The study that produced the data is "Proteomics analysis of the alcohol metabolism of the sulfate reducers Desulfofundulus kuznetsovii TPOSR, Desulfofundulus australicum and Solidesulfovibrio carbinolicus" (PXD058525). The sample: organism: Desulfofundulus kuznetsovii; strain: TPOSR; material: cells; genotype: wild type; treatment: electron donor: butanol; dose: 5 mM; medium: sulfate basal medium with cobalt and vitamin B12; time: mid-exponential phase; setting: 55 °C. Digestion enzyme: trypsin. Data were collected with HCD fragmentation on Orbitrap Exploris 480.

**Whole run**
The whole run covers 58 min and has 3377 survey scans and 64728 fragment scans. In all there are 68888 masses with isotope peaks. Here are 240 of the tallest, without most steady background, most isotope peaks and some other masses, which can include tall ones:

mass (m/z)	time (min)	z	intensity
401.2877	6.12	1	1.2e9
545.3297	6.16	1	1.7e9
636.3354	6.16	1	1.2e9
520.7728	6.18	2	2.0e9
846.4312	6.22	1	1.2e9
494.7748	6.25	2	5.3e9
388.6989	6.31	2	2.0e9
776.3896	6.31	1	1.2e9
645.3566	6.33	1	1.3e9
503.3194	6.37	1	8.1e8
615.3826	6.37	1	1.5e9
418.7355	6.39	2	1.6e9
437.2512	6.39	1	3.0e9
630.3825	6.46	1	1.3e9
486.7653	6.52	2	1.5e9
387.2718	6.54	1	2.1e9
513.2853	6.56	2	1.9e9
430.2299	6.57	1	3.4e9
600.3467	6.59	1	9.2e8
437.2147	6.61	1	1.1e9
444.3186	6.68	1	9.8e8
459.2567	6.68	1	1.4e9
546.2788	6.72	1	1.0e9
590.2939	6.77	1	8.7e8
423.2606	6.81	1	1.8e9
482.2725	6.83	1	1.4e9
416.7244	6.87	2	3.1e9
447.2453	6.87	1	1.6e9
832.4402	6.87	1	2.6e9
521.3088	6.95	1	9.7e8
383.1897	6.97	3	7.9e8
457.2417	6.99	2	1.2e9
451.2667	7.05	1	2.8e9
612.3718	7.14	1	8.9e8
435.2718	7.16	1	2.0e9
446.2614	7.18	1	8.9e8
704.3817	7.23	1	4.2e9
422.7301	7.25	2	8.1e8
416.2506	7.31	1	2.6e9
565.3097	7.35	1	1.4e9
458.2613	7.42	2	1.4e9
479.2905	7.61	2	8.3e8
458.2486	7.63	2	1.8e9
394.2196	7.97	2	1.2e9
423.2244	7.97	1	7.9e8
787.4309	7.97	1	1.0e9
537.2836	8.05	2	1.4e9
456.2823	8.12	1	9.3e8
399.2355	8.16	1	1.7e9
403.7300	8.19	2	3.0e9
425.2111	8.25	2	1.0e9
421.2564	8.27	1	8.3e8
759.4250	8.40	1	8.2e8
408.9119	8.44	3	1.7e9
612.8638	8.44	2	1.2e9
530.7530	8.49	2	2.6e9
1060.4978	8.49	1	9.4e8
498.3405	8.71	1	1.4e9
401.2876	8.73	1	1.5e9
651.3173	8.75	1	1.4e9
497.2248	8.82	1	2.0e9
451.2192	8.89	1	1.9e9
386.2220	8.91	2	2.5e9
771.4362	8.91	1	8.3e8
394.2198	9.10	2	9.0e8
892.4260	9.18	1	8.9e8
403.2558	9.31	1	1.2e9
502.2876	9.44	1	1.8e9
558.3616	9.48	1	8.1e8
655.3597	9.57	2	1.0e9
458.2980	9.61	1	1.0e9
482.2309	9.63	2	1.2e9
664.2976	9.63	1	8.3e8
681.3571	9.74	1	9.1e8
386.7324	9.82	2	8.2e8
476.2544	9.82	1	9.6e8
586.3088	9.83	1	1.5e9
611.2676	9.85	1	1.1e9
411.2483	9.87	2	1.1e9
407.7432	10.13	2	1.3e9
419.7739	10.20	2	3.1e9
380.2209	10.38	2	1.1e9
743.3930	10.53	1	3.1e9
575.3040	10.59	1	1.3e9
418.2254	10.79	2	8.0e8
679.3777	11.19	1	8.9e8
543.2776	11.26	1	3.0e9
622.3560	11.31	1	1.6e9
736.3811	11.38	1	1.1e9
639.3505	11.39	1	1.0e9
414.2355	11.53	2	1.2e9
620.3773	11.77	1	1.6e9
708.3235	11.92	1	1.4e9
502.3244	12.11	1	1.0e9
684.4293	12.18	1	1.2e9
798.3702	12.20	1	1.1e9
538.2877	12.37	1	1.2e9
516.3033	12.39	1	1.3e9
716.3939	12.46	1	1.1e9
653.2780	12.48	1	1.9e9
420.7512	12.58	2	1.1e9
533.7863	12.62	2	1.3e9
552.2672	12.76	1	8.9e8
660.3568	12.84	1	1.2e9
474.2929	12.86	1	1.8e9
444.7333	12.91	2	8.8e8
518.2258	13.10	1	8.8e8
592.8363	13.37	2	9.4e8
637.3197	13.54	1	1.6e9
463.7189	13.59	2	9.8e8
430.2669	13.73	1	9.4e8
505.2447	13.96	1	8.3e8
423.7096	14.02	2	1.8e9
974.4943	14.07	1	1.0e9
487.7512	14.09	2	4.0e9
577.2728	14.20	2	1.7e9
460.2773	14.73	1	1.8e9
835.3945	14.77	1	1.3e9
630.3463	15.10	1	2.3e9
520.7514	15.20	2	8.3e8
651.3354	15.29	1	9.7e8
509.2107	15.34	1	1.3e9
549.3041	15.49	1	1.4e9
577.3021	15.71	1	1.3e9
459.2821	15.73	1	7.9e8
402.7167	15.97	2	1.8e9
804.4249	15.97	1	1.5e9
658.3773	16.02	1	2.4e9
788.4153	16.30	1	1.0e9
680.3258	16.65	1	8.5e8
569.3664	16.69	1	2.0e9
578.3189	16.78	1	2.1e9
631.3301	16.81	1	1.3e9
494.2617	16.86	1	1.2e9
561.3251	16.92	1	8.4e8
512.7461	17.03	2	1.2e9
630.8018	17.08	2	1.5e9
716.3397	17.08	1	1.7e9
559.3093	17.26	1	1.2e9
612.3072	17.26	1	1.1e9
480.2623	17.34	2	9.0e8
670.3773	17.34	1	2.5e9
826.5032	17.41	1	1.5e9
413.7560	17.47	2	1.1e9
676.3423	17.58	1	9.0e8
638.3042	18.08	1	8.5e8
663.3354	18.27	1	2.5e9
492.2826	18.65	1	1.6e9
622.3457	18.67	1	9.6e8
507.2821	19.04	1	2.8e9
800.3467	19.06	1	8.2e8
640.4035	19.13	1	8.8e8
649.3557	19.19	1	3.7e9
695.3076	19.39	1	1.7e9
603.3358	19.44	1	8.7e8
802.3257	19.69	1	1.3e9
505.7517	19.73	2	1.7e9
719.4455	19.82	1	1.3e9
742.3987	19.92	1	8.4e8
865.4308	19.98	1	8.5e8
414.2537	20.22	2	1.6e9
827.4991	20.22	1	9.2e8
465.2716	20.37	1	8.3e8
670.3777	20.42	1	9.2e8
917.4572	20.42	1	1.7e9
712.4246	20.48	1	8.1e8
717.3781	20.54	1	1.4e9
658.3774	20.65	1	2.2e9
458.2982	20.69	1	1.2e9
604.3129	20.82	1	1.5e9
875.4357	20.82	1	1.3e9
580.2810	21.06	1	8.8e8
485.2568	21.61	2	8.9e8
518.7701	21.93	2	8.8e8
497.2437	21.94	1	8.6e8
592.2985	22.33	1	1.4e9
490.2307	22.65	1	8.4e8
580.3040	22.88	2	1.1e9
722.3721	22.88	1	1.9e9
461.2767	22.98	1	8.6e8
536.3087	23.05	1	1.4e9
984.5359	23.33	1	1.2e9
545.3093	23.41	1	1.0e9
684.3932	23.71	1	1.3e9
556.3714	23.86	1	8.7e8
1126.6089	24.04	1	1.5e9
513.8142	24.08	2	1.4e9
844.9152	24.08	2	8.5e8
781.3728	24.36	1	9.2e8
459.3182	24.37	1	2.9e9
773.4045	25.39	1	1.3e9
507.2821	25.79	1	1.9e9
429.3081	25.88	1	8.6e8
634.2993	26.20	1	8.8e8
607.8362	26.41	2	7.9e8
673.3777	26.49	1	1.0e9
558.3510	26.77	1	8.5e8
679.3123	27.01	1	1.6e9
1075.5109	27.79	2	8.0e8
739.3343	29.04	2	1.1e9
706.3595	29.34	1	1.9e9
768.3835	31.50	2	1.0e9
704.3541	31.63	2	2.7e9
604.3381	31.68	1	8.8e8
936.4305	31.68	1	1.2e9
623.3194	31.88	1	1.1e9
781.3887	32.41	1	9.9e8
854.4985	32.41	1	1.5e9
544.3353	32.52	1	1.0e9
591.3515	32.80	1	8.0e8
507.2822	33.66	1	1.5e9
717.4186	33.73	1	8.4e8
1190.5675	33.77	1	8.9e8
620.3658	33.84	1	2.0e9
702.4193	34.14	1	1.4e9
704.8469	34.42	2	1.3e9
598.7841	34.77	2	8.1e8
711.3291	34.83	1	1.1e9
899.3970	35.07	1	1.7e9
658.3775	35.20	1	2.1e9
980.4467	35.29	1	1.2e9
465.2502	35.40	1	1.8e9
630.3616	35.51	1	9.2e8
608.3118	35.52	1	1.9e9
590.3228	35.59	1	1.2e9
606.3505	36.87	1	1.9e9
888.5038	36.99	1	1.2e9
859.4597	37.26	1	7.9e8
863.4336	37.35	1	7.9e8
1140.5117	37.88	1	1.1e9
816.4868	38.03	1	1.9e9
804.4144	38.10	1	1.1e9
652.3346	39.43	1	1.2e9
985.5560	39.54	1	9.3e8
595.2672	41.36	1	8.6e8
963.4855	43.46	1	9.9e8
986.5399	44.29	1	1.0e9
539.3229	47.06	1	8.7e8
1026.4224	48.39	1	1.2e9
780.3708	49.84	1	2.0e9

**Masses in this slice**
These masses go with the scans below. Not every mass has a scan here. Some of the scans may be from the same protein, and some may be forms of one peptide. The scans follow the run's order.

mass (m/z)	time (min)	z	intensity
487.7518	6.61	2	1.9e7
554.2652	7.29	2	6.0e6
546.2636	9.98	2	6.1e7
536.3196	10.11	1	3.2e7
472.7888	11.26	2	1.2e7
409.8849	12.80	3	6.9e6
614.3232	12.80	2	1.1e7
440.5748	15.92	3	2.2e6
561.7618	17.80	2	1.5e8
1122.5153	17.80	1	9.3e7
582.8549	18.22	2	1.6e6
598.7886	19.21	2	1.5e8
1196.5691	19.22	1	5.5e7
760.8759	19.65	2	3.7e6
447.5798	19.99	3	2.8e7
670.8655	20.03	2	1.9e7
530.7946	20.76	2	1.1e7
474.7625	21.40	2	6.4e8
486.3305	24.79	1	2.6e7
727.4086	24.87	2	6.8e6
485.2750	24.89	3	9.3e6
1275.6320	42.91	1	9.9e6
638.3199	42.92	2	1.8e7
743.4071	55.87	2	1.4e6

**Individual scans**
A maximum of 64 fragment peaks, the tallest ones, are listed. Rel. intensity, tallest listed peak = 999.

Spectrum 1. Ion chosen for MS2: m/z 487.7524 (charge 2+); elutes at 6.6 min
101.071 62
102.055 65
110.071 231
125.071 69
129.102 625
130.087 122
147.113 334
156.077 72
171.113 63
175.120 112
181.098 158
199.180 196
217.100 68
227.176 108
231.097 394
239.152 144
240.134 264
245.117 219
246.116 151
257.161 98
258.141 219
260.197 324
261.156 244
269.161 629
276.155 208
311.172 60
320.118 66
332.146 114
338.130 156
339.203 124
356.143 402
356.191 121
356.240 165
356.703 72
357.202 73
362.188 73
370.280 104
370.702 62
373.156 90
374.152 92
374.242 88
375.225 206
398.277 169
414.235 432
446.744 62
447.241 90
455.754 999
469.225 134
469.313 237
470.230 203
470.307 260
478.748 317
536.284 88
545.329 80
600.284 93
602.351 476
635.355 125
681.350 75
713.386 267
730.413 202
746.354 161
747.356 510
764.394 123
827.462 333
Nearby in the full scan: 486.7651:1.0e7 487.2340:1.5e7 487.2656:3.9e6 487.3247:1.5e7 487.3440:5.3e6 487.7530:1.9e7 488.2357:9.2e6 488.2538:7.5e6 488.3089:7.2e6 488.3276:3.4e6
Suggested sequence: M(ox)PQGGIVEK
ID confidence: 99%
Other candidates: n/a
Fragment assignments:
m/z 101.071: imm(Q)
m/z 102.055: imm(E)
m/z 129.102: y1-H2O
m/z 130.087: y1-NH3
m/z 147.113: y1
m/z 181.098: b2-CH4SO
m/z 217.100: a2
m/z 258.141: y2-H2O
m/z 276.155: y2
m/z 356.191: internal-QGGI
m/z 356.703: y7-H2O++
m/z 373.156: b3
m/z 375.225: y3
m/z 414.235: y8++
m/z 455.754: p-CH4SO++
m/z 478.748: p-H2O++
m/z 536.284: b6-CH4SO
m/z 545.329: y5
m/z 600.284: b6
m/z 602.351: y6
m/z 635.355: b7-CH4SO
m/z 713.386: y7-NH3
m/z 730.413: y7
m/z 764.394: b8-CH4SO
m/z 827.462: y8

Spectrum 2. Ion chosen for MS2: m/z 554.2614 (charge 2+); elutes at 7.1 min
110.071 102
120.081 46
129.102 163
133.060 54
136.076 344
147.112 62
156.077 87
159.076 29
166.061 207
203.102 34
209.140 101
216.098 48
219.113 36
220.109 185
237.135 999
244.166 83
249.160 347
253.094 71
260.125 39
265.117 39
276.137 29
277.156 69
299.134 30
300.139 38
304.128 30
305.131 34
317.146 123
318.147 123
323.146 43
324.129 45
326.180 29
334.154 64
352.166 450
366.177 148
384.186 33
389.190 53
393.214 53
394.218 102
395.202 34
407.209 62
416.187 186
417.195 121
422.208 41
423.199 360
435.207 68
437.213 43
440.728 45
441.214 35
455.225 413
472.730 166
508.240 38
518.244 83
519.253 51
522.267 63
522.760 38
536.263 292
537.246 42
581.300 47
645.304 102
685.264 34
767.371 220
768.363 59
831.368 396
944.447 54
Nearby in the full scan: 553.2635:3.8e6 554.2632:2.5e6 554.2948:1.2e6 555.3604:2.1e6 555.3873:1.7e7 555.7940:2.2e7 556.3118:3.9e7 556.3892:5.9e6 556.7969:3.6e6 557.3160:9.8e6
Suggested sequence: YLGEHDM(ox)VK
ID confidence: 99%
Other candidates: n/a
Fragment assignments:
m/z 110.071: imm(H)
m/z 129.102: y1-H2O
m/z 136.076: imm(Y)
m/z 147.112: y1
m/z 249.160: a2
m/z 277.156: b2
m/z 324.129: internal-GEH
m/z 384.186: y7-CH4SO++
m/z 393.214: y3
m/z 416.187: y7++
m/z 437.213: internal-LGEH
m/z 440.728: y8-CH4SO++
m/z 472.730: y8++
m/z 508.240: y4
m/z 581.300: y5-CH4SO
m/z 645.304: y5
m/z 767.371: y7-CH4SO
m/z 831.368: y7
m/z 944.447: y8

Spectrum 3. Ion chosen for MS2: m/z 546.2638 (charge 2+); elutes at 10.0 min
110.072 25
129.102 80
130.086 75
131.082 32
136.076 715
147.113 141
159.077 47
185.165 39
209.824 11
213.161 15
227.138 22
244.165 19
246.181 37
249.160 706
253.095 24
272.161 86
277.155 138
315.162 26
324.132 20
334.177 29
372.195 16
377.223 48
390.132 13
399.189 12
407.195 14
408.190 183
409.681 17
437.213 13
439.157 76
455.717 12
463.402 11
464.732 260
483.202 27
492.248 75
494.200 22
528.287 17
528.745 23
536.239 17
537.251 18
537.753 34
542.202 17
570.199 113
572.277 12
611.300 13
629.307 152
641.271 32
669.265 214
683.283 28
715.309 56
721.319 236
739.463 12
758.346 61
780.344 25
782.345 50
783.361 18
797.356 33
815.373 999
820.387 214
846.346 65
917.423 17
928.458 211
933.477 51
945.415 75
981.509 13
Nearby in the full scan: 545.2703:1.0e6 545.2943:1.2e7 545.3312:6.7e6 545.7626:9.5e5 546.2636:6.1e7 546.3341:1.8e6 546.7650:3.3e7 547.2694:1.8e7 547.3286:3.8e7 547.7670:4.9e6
Relative to scan 2, this peptide measures about 16.00 Da lighter. Recurring here: scan 2's b2 and y1. Shifted by that mass, divided by the ion's charge: that scan's y3 to 377.223, y4 to 492.248, y5 to 629.307, y7 to 815.373, y7++ to 408.190.
Suggested sequence: YLGEHDMVK
ID confidence: 99%
Other candidates: n/a
Fragment assignments:
m/z 110.072: imm(H)
m/z 129.102: y1-H2O
m/z 130.086: y1-NH3
m/z 136.076: imm(Y)
m/z 147.113: y1
m/z 246.181: y2
m/z 249.160: a2
m/z 253.095: internal-HD
m/z 277.155: b2
m/z 315.162: y5++
m/z 324.132: internal-GEH
m/z 334.177: b3
m/z 377.223: y3
m/z 399.189: y7-H2O++
m/z 408.190: y7++
m/z 437.213: internal-LGEH
m/z 439.157: internal-GEHD
m/z 464.732: y8++
m/z 483.202: internal-HDMV
m/z 492.248: y4
m/z 537.753: p-NH3++
m/z 611.300: y5-H2O
m/z 629.307: y5
m/z 715.309: b6
m/z 758.346: y6
m/z 797.356: y7-H2O
m/z 815.373: y7
m/z 846.346: b7
m/z 917.423: a8
m/z 928.458: y8
m/z 945.415: b8

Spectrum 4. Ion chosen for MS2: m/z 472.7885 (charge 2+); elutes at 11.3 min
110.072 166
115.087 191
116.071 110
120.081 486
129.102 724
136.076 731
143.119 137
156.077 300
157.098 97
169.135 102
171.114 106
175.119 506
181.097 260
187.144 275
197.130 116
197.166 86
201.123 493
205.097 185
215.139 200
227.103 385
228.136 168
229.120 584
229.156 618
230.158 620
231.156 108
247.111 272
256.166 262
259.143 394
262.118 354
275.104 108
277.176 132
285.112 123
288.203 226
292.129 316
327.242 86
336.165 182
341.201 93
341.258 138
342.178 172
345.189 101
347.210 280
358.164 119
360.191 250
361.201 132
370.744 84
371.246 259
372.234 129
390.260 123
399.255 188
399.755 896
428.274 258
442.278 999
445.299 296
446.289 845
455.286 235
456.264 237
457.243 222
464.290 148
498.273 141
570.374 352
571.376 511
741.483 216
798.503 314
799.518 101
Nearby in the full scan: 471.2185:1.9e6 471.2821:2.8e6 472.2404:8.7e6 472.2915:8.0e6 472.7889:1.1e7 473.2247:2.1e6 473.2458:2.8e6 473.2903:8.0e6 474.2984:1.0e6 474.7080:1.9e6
Suggested sequence: FGGIKPGLR
ID confidence: 99%
Other candidates: n/a
Fragment assignments:
m/z 120.081: imm(F)
m/z 175.119: y1
m/z 205.097: b2
m/z 262.118: b3
m/z 277.176: y5-NH3++
m/z 288.203: y2
m/z 370.744: y7++
m/z 399.255: y8++
m/z 442.278: y4
m/z 570.374: y5

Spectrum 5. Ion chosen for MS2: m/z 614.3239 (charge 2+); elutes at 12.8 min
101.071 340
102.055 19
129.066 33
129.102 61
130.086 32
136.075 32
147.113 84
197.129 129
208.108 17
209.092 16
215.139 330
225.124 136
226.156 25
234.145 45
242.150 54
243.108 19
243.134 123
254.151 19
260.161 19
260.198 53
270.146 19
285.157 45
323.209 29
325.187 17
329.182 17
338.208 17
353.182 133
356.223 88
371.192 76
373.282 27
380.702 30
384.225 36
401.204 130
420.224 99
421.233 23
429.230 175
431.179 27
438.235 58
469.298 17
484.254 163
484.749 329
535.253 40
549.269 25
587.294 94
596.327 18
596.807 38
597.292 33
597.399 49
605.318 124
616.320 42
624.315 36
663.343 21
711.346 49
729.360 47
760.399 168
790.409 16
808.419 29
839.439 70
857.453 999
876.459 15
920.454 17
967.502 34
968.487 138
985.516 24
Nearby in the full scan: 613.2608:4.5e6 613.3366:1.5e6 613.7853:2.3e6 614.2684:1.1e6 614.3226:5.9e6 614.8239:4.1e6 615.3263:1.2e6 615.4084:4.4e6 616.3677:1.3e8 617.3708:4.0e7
Suggested sequence: EIQPPKDWSK
ID confidence: 99%
Other candidates: n/a
Fragment assignments:
m/z 101.071: imm(Q)
m/z 102.055: a1
m/z 129.102: y1-H2O
m/z 130.086: y1-NH3
m/z 147.113: y1
m/z 215.139: a2
m/z 225.124: b2-H2O
m/z 226.156: internal-PK
m/z 234.145: y2
m/z 242.150: internal-IQ
m/z 243.134: b2
m/z 323.209: internal-PPK
m/z 353.182: b3-H2O
m/z 371.192: b3
m/z 380.702: y6++
m/z 420.224: y3
m/z 429.230: y7++
m/z 438.235: internal-PPKD
m/z 484.254: y8-H2O++
m/z 484.749: y8-NH3++
m/z 535.253: y4
m/z 605.318: p-H2O++
m/z 624.315: internal-PPKDW
m/z 663.343: y5
m/z 711.346: internal-PPKDWS
m/z 760.399: y6
m/z 790.409: b7-H2O
m/z 808.419: b7
m/z 839.439: y7-H2O
m/z 857.453: y7
m/z 967.502: y8-H2O
m/z 968.487: y8-NH3
m/z 985.516: y8

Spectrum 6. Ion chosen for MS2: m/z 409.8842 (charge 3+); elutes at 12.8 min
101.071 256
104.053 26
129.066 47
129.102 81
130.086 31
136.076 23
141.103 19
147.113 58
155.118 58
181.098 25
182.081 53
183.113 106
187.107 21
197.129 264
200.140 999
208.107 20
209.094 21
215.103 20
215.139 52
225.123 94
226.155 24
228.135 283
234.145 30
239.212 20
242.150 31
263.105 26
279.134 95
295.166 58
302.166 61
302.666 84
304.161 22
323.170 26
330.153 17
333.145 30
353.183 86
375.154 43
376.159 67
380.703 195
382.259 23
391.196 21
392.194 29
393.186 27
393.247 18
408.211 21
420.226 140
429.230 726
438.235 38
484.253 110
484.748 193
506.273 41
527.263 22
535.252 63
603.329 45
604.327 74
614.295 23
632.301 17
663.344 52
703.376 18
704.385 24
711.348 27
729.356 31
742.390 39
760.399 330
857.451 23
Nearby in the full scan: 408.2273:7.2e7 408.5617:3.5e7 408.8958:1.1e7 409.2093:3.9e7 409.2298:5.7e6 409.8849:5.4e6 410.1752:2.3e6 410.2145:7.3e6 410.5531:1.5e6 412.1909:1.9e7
Same neutral mass as scan 5, at another charge and at about the same time. Recurring here: scan 5's y2, y3, y4, y5, y6, y6++, y7 and y7++.
Suggested sequence: EIQPPKDWSK
ID confidence: 99%
Other candidates: n/a
Fragment assignments:
m/z 101.071: imm(Q)
m/z 129.102: y1-H2O
m/z 130.086: y1-NH3
m/z 147.113: y1
m/z 215.139: a2
m/z 225.123: b2-H2O
m/z 234.145: y2
m/z 323.170: y5-H2O++
m/z 353.183: b3-H2O
m/z 380.703: y6++
m/z 420.226: y3
m/z 429.230: y7++
m/z 438.235: internal-PPKD
m/z 484.253: y8-H2O++
m/z 484.748: y8-NH3++
m/z 527.263: internal-PKDW
m/z 535.252: y4
m/z 614.295: internal-PKDWS
m/z 663.344: y5
m/z 711.348: internal-PPKDWS
m/z 742.390: y6-H2O
m/z 760.399: y6
m/z 857.451: y7

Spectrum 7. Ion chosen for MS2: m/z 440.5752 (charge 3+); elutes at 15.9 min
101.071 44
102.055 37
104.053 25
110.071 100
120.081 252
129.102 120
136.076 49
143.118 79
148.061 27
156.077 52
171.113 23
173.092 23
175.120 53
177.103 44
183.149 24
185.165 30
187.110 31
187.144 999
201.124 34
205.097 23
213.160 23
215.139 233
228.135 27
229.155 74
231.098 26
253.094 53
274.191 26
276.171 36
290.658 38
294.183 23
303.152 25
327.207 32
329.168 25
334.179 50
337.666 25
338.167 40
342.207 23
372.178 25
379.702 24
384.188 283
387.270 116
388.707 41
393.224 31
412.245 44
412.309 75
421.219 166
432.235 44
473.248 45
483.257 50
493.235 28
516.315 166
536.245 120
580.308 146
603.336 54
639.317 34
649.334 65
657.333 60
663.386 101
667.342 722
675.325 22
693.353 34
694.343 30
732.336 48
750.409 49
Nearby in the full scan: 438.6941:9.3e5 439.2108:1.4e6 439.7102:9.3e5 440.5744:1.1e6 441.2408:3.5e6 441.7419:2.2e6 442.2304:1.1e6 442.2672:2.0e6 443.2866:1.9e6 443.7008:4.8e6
Suggested sequence: GGTRTPSFELVR
ID confidence: 99%
Other candidates: n/a
Fragment assignments:
m/z 102.055: imm(E)
m/z 120.081: imm(F)
m/z 175.120: y1
m/z 274.191: y2
m/z 329.168: b7++
m/z 387.270: y3
m/z 473.248: b5
m/z 516.315: y4
m/z 603.336: y10++
m/z 639.317: b7-H2O
m/z 657.333: b7
m/z 663.386: y5
m/z 750.409: y6

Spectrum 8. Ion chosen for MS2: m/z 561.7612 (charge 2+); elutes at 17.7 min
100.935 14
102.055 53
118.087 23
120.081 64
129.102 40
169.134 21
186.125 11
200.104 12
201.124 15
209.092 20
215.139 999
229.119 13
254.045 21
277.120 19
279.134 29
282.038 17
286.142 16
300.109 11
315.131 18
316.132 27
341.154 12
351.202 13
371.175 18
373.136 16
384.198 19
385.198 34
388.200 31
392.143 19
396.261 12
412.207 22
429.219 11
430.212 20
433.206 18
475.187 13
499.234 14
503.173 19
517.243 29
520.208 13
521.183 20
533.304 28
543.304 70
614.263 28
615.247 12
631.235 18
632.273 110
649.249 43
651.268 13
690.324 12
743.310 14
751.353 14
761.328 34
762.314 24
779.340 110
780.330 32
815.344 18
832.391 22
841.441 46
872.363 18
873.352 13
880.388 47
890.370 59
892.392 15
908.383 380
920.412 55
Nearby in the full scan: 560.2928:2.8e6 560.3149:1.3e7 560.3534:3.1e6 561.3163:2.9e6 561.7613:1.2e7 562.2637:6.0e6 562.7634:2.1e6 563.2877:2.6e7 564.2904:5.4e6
Suggested sequence: KMQEDFEPV
ID confidence: 99%
Other candidates: n/a
Fragment assignments:
m/z 102.055: imm(E)
m/z 118.087: y1
m/z 120.081: imm(F)
m/z 215.139: y2
m/z 277.120: internal-FE
m/z 371.175: b3-NH3
m/z 373.136: internal-QED
m/z 388.200: b3
m/z 392.143: internal-EDF
m/z 499.234: b4-H2O
m/z 517.243: b4
m/z 520.208: internal-QEDF
m/z 614.263: b5-H2O
m/z 615.247: b5-NH3
m/z 632.273: b5
m/z 761.328: b6-H2O
m/z 762.314: b6-NH3
m/z 779.340: b6
m/z 880.388: a7
m/z 890.370: b7-H2O
m/z 908.383: b7

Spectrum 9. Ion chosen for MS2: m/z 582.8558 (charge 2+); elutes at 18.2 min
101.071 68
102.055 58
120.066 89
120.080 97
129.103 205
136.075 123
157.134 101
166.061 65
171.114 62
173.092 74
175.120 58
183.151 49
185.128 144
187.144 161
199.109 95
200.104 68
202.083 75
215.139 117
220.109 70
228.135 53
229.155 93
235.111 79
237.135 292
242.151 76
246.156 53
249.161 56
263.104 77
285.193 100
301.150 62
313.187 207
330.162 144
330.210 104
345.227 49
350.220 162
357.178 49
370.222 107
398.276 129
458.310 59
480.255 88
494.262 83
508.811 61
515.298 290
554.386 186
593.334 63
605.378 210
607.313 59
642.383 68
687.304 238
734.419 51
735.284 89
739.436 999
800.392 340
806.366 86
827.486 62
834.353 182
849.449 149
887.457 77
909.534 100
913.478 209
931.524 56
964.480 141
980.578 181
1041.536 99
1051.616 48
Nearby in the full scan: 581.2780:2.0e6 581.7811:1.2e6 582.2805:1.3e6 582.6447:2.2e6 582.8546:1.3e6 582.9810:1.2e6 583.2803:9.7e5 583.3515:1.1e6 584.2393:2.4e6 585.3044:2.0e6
Suggested sequence: IAAGLPPEAVVK
ID confidence: 50%
Other candidates: LAAGLPPEAVVK, probability 50%
These differ only by I and L, which have the same mass.
Fragment assignments (best match):
m/z 102.055: imm(E)
m/z 129.103: y1-H2O
m/z 157.134: a2
m/z 185.128: b2
m/z 200.104: internal-AAG
m/z 229.155: y2-NH3
m/z 242.151: internal-AGL
m/z 285.193: a4
m/z 313.187: b4
m/z 370.222: y7++
m/z 398.276: y4-H2O
m/z 494.262: internal-PPEAV
m/z 593.334: internal-PPEAVV
m/z 642.383: y6
m/z 739.436: y7
m/z 909.534: y9
m/z 980.578: y10
m/z 1051.616: y11

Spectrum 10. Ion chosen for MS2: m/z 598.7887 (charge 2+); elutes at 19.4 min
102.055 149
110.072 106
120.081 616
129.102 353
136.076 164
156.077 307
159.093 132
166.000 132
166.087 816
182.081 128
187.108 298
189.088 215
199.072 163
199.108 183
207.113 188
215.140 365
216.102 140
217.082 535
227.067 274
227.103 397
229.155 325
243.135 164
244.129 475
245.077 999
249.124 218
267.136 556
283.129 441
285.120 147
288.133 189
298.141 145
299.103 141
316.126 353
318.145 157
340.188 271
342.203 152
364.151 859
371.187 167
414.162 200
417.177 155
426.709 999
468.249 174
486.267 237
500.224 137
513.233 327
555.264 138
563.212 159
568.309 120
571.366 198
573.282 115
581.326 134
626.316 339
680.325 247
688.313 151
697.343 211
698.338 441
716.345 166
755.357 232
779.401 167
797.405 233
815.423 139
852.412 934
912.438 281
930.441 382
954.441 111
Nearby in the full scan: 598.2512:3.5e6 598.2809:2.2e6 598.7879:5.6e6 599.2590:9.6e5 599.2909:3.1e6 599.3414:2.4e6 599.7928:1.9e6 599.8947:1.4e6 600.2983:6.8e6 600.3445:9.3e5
Suggested sequence: ELKDETVDTF
ID confidence: 99%
Other candidates: n/a
Fragment assignments:
m/z 102.055: a1
m/z 120.081: imm(F)
m/z 166.087: y1
m/z 215.140: a2
m/z 243.135: b2
m/z 249.124: y2-H2O
m/z 267.136: y2
m/z 364.151: y3-H2O
m/z 468.249: b4-H2O
m/z 698.338: b6-H2O
m/z 716.345: b6
m/z 797.405: b7-H2O
m/z 815.423: b7
m/z 912.438: b8-H2O
m/z 930.441: b8
m/z 954.441: y8

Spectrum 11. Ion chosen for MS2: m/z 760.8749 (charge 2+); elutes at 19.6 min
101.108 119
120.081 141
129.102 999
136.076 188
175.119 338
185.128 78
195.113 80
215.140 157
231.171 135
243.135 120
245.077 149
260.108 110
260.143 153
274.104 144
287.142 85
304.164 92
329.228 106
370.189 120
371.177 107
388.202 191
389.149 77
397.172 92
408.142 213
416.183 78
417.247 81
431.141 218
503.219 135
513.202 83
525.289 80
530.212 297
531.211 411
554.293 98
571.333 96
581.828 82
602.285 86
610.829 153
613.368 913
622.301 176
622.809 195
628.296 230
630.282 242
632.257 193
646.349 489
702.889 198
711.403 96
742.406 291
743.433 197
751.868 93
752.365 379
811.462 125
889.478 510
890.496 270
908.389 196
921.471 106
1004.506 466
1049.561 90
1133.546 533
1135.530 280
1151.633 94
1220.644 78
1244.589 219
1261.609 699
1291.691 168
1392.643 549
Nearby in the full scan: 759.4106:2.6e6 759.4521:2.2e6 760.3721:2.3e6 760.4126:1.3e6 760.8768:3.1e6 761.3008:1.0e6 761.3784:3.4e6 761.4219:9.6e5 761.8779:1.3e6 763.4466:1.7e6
Against scan 8, the neutral mass is about 398.23 Da heavier. Shared peaks include scan 8's b3 and b7. Moved by the same mass: scan 8's y2 to 613.368 (y5 here).
Suggested sequence: KMQEDFEPVLER
ID confidence: 99%
Other candidates: n/a
Fragment assignments:
m/z 101.108: a1
m/z 120.081: imm(F)
m/z 175.119: y1
m/z 215.140: internal-LE-CO
m/z 243.135: internal-LE
m/z 245.077: internal-ED
m/z 260.108: internal-MQ
m/z 260.143: b2
m/z 304.164: y2
m/z 370.189: b3-H2O
m/z 371.177: b3-NH3
m/z 388.202: b3
m/z 389.149: internal-MQE
m/z 417.247: y3
m/z 503.219: b8++
m/z 613.368: y5
m/z 622.301: y10-H2O++
m/z 742.406: y6
m/z 751.868: p-H2O++
m/z 752.365: p-NH3++
m/z 889.478: y7
m/z 908.389: b7
m/z 1004.506: y8
m/z 1133.546: y9
m/z 1244.589: y10-NH3
m/z 1261.609: y10
m/z 1392.643: y11

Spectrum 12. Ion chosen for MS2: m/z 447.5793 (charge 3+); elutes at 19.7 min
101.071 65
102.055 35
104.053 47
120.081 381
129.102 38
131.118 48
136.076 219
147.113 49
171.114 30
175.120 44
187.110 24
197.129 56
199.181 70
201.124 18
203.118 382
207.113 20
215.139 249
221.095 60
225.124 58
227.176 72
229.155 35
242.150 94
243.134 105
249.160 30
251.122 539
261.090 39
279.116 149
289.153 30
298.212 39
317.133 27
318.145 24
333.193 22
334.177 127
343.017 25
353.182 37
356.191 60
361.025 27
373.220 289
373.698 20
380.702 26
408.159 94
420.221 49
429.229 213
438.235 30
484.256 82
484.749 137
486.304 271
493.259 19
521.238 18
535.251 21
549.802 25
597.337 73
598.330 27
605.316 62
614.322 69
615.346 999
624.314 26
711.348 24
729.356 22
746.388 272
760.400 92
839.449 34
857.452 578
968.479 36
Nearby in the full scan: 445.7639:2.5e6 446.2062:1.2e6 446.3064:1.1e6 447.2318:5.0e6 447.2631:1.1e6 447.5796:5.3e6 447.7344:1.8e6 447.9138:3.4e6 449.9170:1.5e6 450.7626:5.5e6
Compared with scan 5, the neutral mass is about 113.08 Da heavier. Recurring here: that scan's y1, y3, y4, y6, y6++, y7 and y7++.
Suggested sequence: LEIQPPKDWSK
ID confidence: 99%
Other candidates: n/a
Fragment assignments:
m/z 101.071: imm(Q)
m/z 102.055: imm(E)
m/z 129.102: y1-H2O
m/z 147.113: y1
m/z 215.139: a2
m/z 225.124: b2-H2O
m/z 243.134: b2
m/z 380.702: y6++
m/z 420.221: y3
m/z 429.229: y7++
m/z 438.235: internal-PPKD
m/z 484.256: y8-H2O++
m/z 484.749: y8-NH3++
m/z 493.259: y8++
m/z 535.251: y4
m/z 549.802: y9++
m/z 605.316: y10-H2O++
m/z 614.322: y10++
m/z 624.314: internal-PPKDW
m/z 711.348: internal-PPKDWS
m/z 760.400: y6
m/z 839.449: y7-H2O
m/z 857.452: y7
m/z 968.479: y8-NH3

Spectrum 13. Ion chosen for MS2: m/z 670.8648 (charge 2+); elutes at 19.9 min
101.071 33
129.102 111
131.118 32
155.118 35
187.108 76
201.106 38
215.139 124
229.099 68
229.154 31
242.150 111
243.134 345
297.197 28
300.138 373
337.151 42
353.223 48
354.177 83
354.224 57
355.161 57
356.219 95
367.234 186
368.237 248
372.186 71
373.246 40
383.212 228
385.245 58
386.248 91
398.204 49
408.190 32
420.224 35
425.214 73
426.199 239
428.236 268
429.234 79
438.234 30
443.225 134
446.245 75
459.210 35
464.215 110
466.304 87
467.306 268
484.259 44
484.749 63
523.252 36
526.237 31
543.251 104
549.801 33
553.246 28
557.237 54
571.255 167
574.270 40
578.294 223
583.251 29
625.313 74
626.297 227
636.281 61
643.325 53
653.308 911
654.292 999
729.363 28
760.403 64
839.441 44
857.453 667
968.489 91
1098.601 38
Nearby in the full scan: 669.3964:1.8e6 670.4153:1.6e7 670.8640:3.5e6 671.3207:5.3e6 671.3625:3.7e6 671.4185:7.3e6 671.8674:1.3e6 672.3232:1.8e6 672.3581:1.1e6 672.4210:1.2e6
The same neutral mass as scan 12, at another charge and at about the same time. Shared peaks include that scan's b2, y3, y6, y7, y7++ and y9++.
Suggested sequence: LEIQPPKDWSK
ID confidence: 99%
Other candidates: n/a
Fragment assignments:
m/z 101.071: imm(Q)
m/z 129.102: y1-H2O
m/z 215.139: a2
m/z 243.134: b2
m/z 356.219: b3
m/z 372.186: y6-NH3++
m/z 420.224: y3
m/z 429.234: y7++
m/z 438.234: internal-PPKD
m/z 484.259: y8-H2O++
m/z 484.749: y8-NH3++
m/z 549.801: y9++
m/z 760.403: y6
m/z 839.441: y7-H2O
m/z 857.453: y7
m/z 968.489: y8-NH3
m/z 1098.601: y9

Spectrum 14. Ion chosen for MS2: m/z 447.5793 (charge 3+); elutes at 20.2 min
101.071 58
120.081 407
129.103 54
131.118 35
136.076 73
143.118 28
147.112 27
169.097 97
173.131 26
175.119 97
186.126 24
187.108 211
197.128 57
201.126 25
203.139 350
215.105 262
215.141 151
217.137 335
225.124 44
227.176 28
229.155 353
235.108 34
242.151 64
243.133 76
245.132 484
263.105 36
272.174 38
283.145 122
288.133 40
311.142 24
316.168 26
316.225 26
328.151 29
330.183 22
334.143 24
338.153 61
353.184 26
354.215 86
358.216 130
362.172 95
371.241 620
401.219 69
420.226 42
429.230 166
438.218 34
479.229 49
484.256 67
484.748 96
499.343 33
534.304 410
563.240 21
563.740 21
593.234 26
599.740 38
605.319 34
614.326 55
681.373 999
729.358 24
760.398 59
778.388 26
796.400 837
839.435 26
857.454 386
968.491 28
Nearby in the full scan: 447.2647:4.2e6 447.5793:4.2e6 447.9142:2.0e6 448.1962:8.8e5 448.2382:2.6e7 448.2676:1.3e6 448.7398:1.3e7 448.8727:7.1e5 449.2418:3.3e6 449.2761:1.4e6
The same precursor as scan 12. Recurring here: scan 12's b2, y1, y3, y6, y7, y7++ and y10++.
Suggested sequence: LEIQPPKDWSK
ID confidence: 99%
Other candidates: n/a
Fragment assignments:
m/z 101.071: imm(Q)
m/z 129.103: y1-H2O
m/z 147.112: y1
m/z 215.141: a2
m/z 225.124: b2-H2O
m/z 243.133: b2
m/z 420.226: y3
m/z 429.230: y7++
m/z 484.256: y8-H2O++
m/z 484.748: y8-NH3++
m/z 605.319: y10-H2O++
m/z 614.326: y10++
m/z 760.398: y6
m/z 839.435: y7-H2O
m/z 857.454: y7
m/z 968.491: y8-NH3

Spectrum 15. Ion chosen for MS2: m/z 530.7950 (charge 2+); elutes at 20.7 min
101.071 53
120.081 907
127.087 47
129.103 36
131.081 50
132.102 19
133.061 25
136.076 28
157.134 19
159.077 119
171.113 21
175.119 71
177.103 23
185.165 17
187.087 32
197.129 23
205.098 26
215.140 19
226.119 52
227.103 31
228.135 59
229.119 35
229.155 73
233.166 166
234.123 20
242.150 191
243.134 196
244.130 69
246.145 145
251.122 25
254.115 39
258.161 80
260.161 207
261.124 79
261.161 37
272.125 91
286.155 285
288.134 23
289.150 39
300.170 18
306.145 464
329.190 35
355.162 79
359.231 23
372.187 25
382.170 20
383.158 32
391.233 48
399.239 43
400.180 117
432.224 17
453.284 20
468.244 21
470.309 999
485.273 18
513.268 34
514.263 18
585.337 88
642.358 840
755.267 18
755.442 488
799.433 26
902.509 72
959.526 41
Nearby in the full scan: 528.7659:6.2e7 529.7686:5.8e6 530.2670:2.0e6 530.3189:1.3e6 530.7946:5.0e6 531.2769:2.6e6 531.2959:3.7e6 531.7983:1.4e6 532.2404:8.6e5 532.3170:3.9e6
Suggested sequence: TGFIGDPVVR
ID confidence: 99%
Other candidates: n/a
Fragment assignments:
m/z 120.081: imm(F)
m/z 131.081: a2
m/z 159.077: b2
m/z 171.113: internal-IG
m/z 175.119: y1
m/z 177.103: internal-GF-CO
m/z 197.129: internal-PV
m/z 205.098: internal-GF
m/z 233.166: internal-FI-CO
m/z 261.161: internal-FI
m/z 288.134: b3-H2O
m/z 306.145: b3
m/z 453.284: y4-NH3
m/z 470.309: y4
m/z 585.337: y5
m/z 642.358: y6
m/z 755.442: y7
m/z 902.509: y8
m/z 959.526: y9

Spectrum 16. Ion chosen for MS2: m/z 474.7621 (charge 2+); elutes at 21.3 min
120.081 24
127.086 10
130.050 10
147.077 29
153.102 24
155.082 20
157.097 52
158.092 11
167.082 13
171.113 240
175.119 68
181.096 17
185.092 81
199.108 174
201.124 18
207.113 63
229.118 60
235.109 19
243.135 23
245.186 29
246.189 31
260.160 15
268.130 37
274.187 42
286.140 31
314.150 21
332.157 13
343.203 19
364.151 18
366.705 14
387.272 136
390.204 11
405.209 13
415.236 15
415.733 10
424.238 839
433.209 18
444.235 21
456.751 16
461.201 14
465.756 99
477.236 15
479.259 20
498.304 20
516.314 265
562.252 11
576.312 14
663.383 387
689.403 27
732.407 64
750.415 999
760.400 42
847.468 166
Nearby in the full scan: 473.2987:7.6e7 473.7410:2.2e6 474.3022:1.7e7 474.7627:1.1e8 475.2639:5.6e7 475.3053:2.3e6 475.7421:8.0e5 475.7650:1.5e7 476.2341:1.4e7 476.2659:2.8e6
Against scan 7, the neutral mass is about 371.19 Da lighter. Shared peaks include scan 7's y1, y2, y3, y4, y5 and y6. Shifted by that mass: scan 7's b7 to 286.140 (b3 here).
Suggested sequence: TPSFELVR
ID confidence: 99%
Other candidates: n/a
Fragment assignments:
m/z 120.081: imm(F)
m/z 157.097: internal-PS-CO
m/z 158.092: y1-NH3
m/z 167.082: internal-PS-H2O
m/z 171.113: a2
m/z 175.119: y1
m/z 181.096: b2-H2O
m/z 185.092: internal-PS
m/z 199.108: b2
m/z 207.113: internal-SF-CO
m/z 235.109: internal-SF
m/z 243.135: internal-EL
m/z 268.130: b3-H2O
m/z 274.187: y2
m/z 286.140: b3
m/z 364.151: internal-SFE
m/z 366.705: y6-H2O++
m/z 387.272: y3
m/z 390.204: internal-FEL
m/z 415.236: y7-H2O++
m/z 424.238: y7++
m/z 433.209: b4
m/z 461.201: internal-PSFE
m/z 465.756: p-H2O++
m/z 477.236: internal-SFEL
m/z 498.304: y4-H2O
m/z 516.314: y4
m/z 562.252: b5
m/z 663.383: y5
m/z 732.407: y6-H2O
m/z 750.415: y6
m/z 847.468: y7

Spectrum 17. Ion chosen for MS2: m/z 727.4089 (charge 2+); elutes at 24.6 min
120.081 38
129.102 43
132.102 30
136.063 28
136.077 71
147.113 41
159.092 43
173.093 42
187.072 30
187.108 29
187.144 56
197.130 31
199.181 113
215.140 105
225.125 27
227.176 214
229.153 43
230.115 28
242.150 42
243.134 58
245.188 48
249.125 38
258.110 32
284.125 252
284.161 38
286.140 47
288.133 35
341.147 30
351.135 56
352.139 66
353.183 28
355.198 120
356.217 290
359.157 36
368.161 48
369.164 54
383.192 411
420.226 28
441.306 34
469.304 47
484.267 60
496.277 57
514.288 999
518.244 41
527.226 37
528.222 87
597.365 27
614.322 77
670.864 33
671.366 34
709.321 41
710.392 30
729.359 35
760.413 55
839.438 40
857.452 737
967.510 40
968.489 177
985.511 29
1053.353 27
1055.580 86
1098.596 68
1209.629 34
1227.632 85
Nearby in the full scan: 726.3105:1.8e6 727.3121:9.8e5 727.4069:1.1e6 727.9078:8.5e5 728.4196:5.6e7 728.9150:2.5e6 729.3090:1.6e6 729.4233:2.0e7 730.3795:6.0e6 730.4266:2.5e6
Against scan 12, this peptide measures about 113.09 Da heavier. Recurring here: that scan's y1, y3, y7 and y10++. Shifted by that mass: scan 12's b2 to 356.217 (b3 here).
Suggested sequence: LLEIQPPKDWSK
ID confidence: 99%
Other candidates: n/a
Fragment assignments:
m/z 129.102: y1-H2O
m/z 147.113: y1
m/z 159.092: imm(W)
m/z 199.181: a2
m/z 227.176: b2
m/z 356.217: b3
m/z 420.226: y3
m/z 441.306: a4
m/z 469.304: b4
m/z 597.365: b5
m/z 614.322: y10++
m/z 670.864: y11++
m/z 671.366: y11++ isotope
m/z 839.438: y7-H2O
m/z 857.452: y7
m/z 967.510: y8-H2O
m/z 968.489: y8-NH3
m/z 985.511: y8
m/z 1098.596: y9
m/z 1209.629: y10-H2O
m/z 1227.632: y10

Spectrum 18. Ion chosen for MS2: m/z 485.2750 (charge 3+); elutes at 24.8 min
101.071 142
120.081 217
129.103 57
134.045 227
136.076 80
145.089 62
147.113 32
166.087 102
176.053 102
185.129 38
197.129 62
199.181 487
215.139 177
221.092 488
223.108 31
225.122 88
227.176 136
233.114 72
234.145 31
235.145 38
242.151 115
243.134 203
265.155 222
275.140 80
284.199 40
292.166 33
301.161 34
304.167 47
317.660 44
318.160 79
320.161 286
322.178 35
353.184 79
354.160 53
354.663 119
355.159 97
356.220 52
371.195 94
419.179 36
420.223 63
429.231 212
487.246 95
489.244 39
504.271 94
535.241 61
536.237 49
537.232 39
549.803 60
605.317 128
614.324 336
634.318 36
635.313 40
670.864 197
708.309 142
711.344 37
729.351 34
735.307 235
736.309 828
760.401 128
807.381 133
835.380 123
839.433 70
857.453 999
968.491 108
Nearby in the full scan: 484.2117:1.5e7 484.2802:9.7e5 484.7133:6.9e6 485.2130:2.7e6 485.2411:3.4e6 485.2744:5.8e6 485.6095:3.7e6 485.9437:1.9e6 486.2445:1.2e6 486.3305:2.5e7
Same neutral mass as scan 17, at another charge and at about the same time. The peaks in common include that scan's b2, b3, y1, y3, y7, y10++ and y11++.
Suggested sequence: LLEIQPPKDWSK
ID confidence: 99%
Other candidates: n/a
Fragment assignments:
m/z 101.071: imm(Q)
m/z 129.103: y1-H2O
m/z 147.113: y1
m/z 199.181: a2
m/z 227.176: b2
m/z 234.145: y2
m/z 353.184: internal-EIQ-H2O
m/z 356.220: b3
m/z 371.195: internal-EIQ
m/z 420.223: y3
m/z 429.231: y7++
m/z 549.803: y9++
m/z 605.317: y10-H2O++
m/z 614.324: y10++
m/z 670.864: y11++
m/z 711.344: internal-PPKDWS
m/z 760.401: y6
m/z 857.453: y7
m/z 968.491: y8-NH3

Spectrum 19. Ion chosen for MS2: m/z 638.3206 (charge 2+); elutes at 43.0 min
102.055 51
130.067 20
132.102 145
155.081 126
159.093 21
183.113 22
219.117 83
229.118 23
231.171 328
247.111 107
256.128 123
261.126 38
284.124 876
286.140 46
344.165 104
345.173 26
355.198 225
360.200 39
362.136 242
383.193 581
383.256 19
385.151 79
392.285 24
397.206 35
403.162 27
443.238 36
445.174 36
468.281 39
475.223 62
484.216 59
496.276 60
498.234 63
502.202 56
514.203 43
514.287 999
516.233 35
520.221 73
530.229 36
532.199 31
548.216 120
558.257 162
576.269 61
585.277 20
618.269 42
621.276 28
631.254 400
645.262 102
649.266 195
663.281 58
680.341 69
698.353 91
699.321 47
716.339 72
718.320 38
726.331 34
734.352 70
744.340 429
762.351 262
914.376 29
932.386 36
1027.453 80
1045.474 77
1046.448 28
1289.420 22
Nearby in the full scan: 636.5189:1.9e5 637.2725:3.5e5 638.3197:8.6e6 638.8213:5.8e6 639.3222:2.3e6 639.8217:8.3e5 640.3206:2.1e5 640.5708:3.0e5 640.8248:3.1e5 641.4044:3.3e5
Suggested sequence: M(ox)VDWTIPGEVL
ID confidence: 99%
Other candidates: n/a
Fragment assignments:
m/z 102.055: imm(E)
m/z 132.102: y1
m/z 155.081: internal-PG
m/z 159.093: imm(W)
m/z 183.113: b2-CH4SO
m/z 219.117: a2
m/z 229.118: internal-EV
m/z 231.171: y2
m/z 247.111: b2
m/z 284.124: internal-PGE
m/z 286.140: internal-GEV
m/z 362.136: b3
m/z 383.193: internal-PGEV
m/z 385.151: internal-DWT-H2O
m/z 397.206: internal-IPGE
m/z 403.162: internal-DWT
m/z 484.216: b4-CH4SO
m/z 496.276: y5-H2O
m/z 514.287: y5
m/z 520.221: a4
m/z 548.216: b4
m/z 631.254: b5-H2O
m/z 649.266: b5
m/z 698.353: b6-CH4SO
m/z 734.352: a6
m/z 744.340: b6-H2O
m/z 762.351: b6
m/z 1027.453: b9-H2O
m/z 1045.474: b9

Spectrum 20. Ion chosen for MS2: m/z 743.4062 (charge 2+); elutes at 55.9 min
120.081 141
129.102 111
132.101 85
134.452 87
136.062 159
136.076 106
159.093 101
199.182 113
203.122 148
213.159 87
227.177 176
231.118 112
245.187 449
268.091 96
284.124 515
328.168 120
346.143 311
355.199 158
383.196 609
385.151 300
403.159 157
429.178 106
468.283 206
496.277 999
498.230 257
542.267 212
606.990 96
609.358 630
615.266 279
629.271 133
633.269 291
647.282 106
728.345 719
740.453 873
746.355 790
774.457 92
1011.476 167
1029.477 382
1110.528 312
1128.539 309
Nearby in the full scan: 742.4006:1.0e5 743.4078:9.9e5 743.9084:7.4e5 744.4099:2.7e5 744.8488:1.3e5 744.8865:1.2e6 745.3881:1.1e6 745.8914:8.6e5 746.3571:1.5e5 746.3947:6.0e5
Suggested sequence: MVDWTIPGEVLIL
ID confidence: 99%
Other candidates: n/a
Fragment assignments:
m/z 132.101: y1
m/z 159.093: imm(W)
m/z 203.122: a2
m/z 213.159: internal-VL
m/z 227.177: y2-H2O
m/z 231.118: b2
m/z 245.187: y2
m/z 284.124: internal-PGE
m/z 346.143: b3
m/z 383.196: internal-PGEV
m/z 385.151: internal-DWT-H2O
m/z 403.159: internal-DWT
m/z 496.277: internal-PGEVL
m/z 609.358: internal-PGEVLI
m/z 615.266: b5-H2O
m/z 633.269: b5
m/z 728.345: b6-H2O
m/z 740.453: y7
m/z 746.355: b6
m/z 1029.477: b9
m/z 1110.528: b10-H2O
m/z 1128.539: b10

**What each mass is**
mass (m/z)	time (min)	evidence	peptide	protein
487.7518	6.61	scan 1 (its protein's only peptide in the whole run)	M(ox)PQGGIVEK	rplX (rests on one peptide)
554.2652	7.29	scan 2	YLGEHDM(ox)VK	CO-methylating acetyl-CoA synthase (A0A1M5E8H3)
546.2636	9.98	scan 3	YLGEHDMVK	CO-methylating acetyl-CoA synthase (A0A1M5E8H3)
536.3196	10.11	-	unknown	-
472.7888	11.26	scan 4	FGGIKPGLR	CO-methylating acetyl-CoA synthase (A0A1M5E8H3)
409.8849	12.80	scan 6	EIQPPKDWSK	Methylene-tetrahydrofolate reductase C terminal (A0A1M6DLW0)
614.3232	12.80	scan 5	EIQPPKDWSK	Methylene-tetrahydrofolate reductase C terminal (A0A1M6DLW0)
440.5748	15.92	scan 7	GGTRTPSFELVR	CO-methylating acetyl-CoA synthase (A0A1M5E8H3)
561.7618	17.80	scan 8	KMQEDFEPV	CO-methylating acetyl-CoA synthase (A0A1M5E8H3)
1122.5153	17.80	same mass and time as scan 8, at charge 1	KMQEDFEPV	CO-methylating acetyl-CoA synthase (A0A1M5E8H3)
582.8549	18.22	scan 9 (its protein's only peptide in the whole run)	IAAGLPPEAVVK (I or L uncertain)	Probable membrane transporter protein (A0A1M4WH17) (rests on one peptide)
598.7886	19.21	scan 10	ELKDETVDTF	CO-methylating acetyl-CoA synthase (A0A1M5E8H3)
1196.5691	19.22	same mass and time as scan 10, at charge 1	ELKDETVDTF	CO-methylating acetyl-CoA synthase (A0A1M5E8H3)
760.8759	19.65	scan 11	KMQEDFEPVLER	CO-methylating acetyl-CoA synthase (A0A1M5E8H3)
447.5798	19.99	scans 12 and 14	LEIQPPKDWSK	Methylene-tetrahydrofolate reductase C terminal (A0A1M6DLW0)
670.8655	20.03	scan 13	LEIQPPKDWSK	Methylene-tetrahydrofolate reductase C terminal (A0A1M6DLW0)
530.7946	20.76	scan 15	TGFIGDPVVR	CO-methylating acetyl-CoA synthase (A0A1M5E8H3)
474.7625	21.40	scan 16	TPSFELVR	CO-methylating acetyl-CoA synthase (A0A1M5E8H3)
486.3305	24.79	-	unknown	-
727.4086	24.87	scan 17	LLEIQPPKDWSK	Methylene-tetrahydrofolate reductase C terminal (A0A1M6DLW0)
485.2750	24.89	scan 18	LLEIQPPKDWSK	Methylene-tetrahydrofolate reductase C terminal (A0A1M6DLW0)
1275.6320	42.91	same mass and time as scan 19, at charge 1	M(ox)VDWTIPGEVL	CO-methylating acetyl-CoA synthase (A0A1M5E8H3)
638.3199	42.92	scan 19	M(ox)VDWTIPGEVL	CO-methylating acetyl-CoA synthase (A0A1M5E8H3)
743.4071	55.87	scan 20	MVDWTIPGEVLIL	CO-methylating acetyl-CoA synthase (A0A1M5E8H3)

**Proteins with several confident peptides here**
- Scans 2, 3, 4, 7, 8, 10, 11, 15, 16, 19 and 20: 10 peptides of CO-methylating acetyl-CoA synthase (SAMN02745218_03007, A0A1M5E8H3, Desulfofundulus australicus). These scans cover residues 105-114, 120-132, 201-209, 226-234, 315-326, 366-377 and 466-475 of its 590 residues.
- Scans 5, 6, 12, 13, 14, 17 and 18: 3 peptides of Methylene-tetrahydrofolate reductase C terminal (SAMN02745219_00965, A0A1M6DLW0, Desulfofundulus thermosubterraneus). These scans cover residues 195-206 of its 223 residues.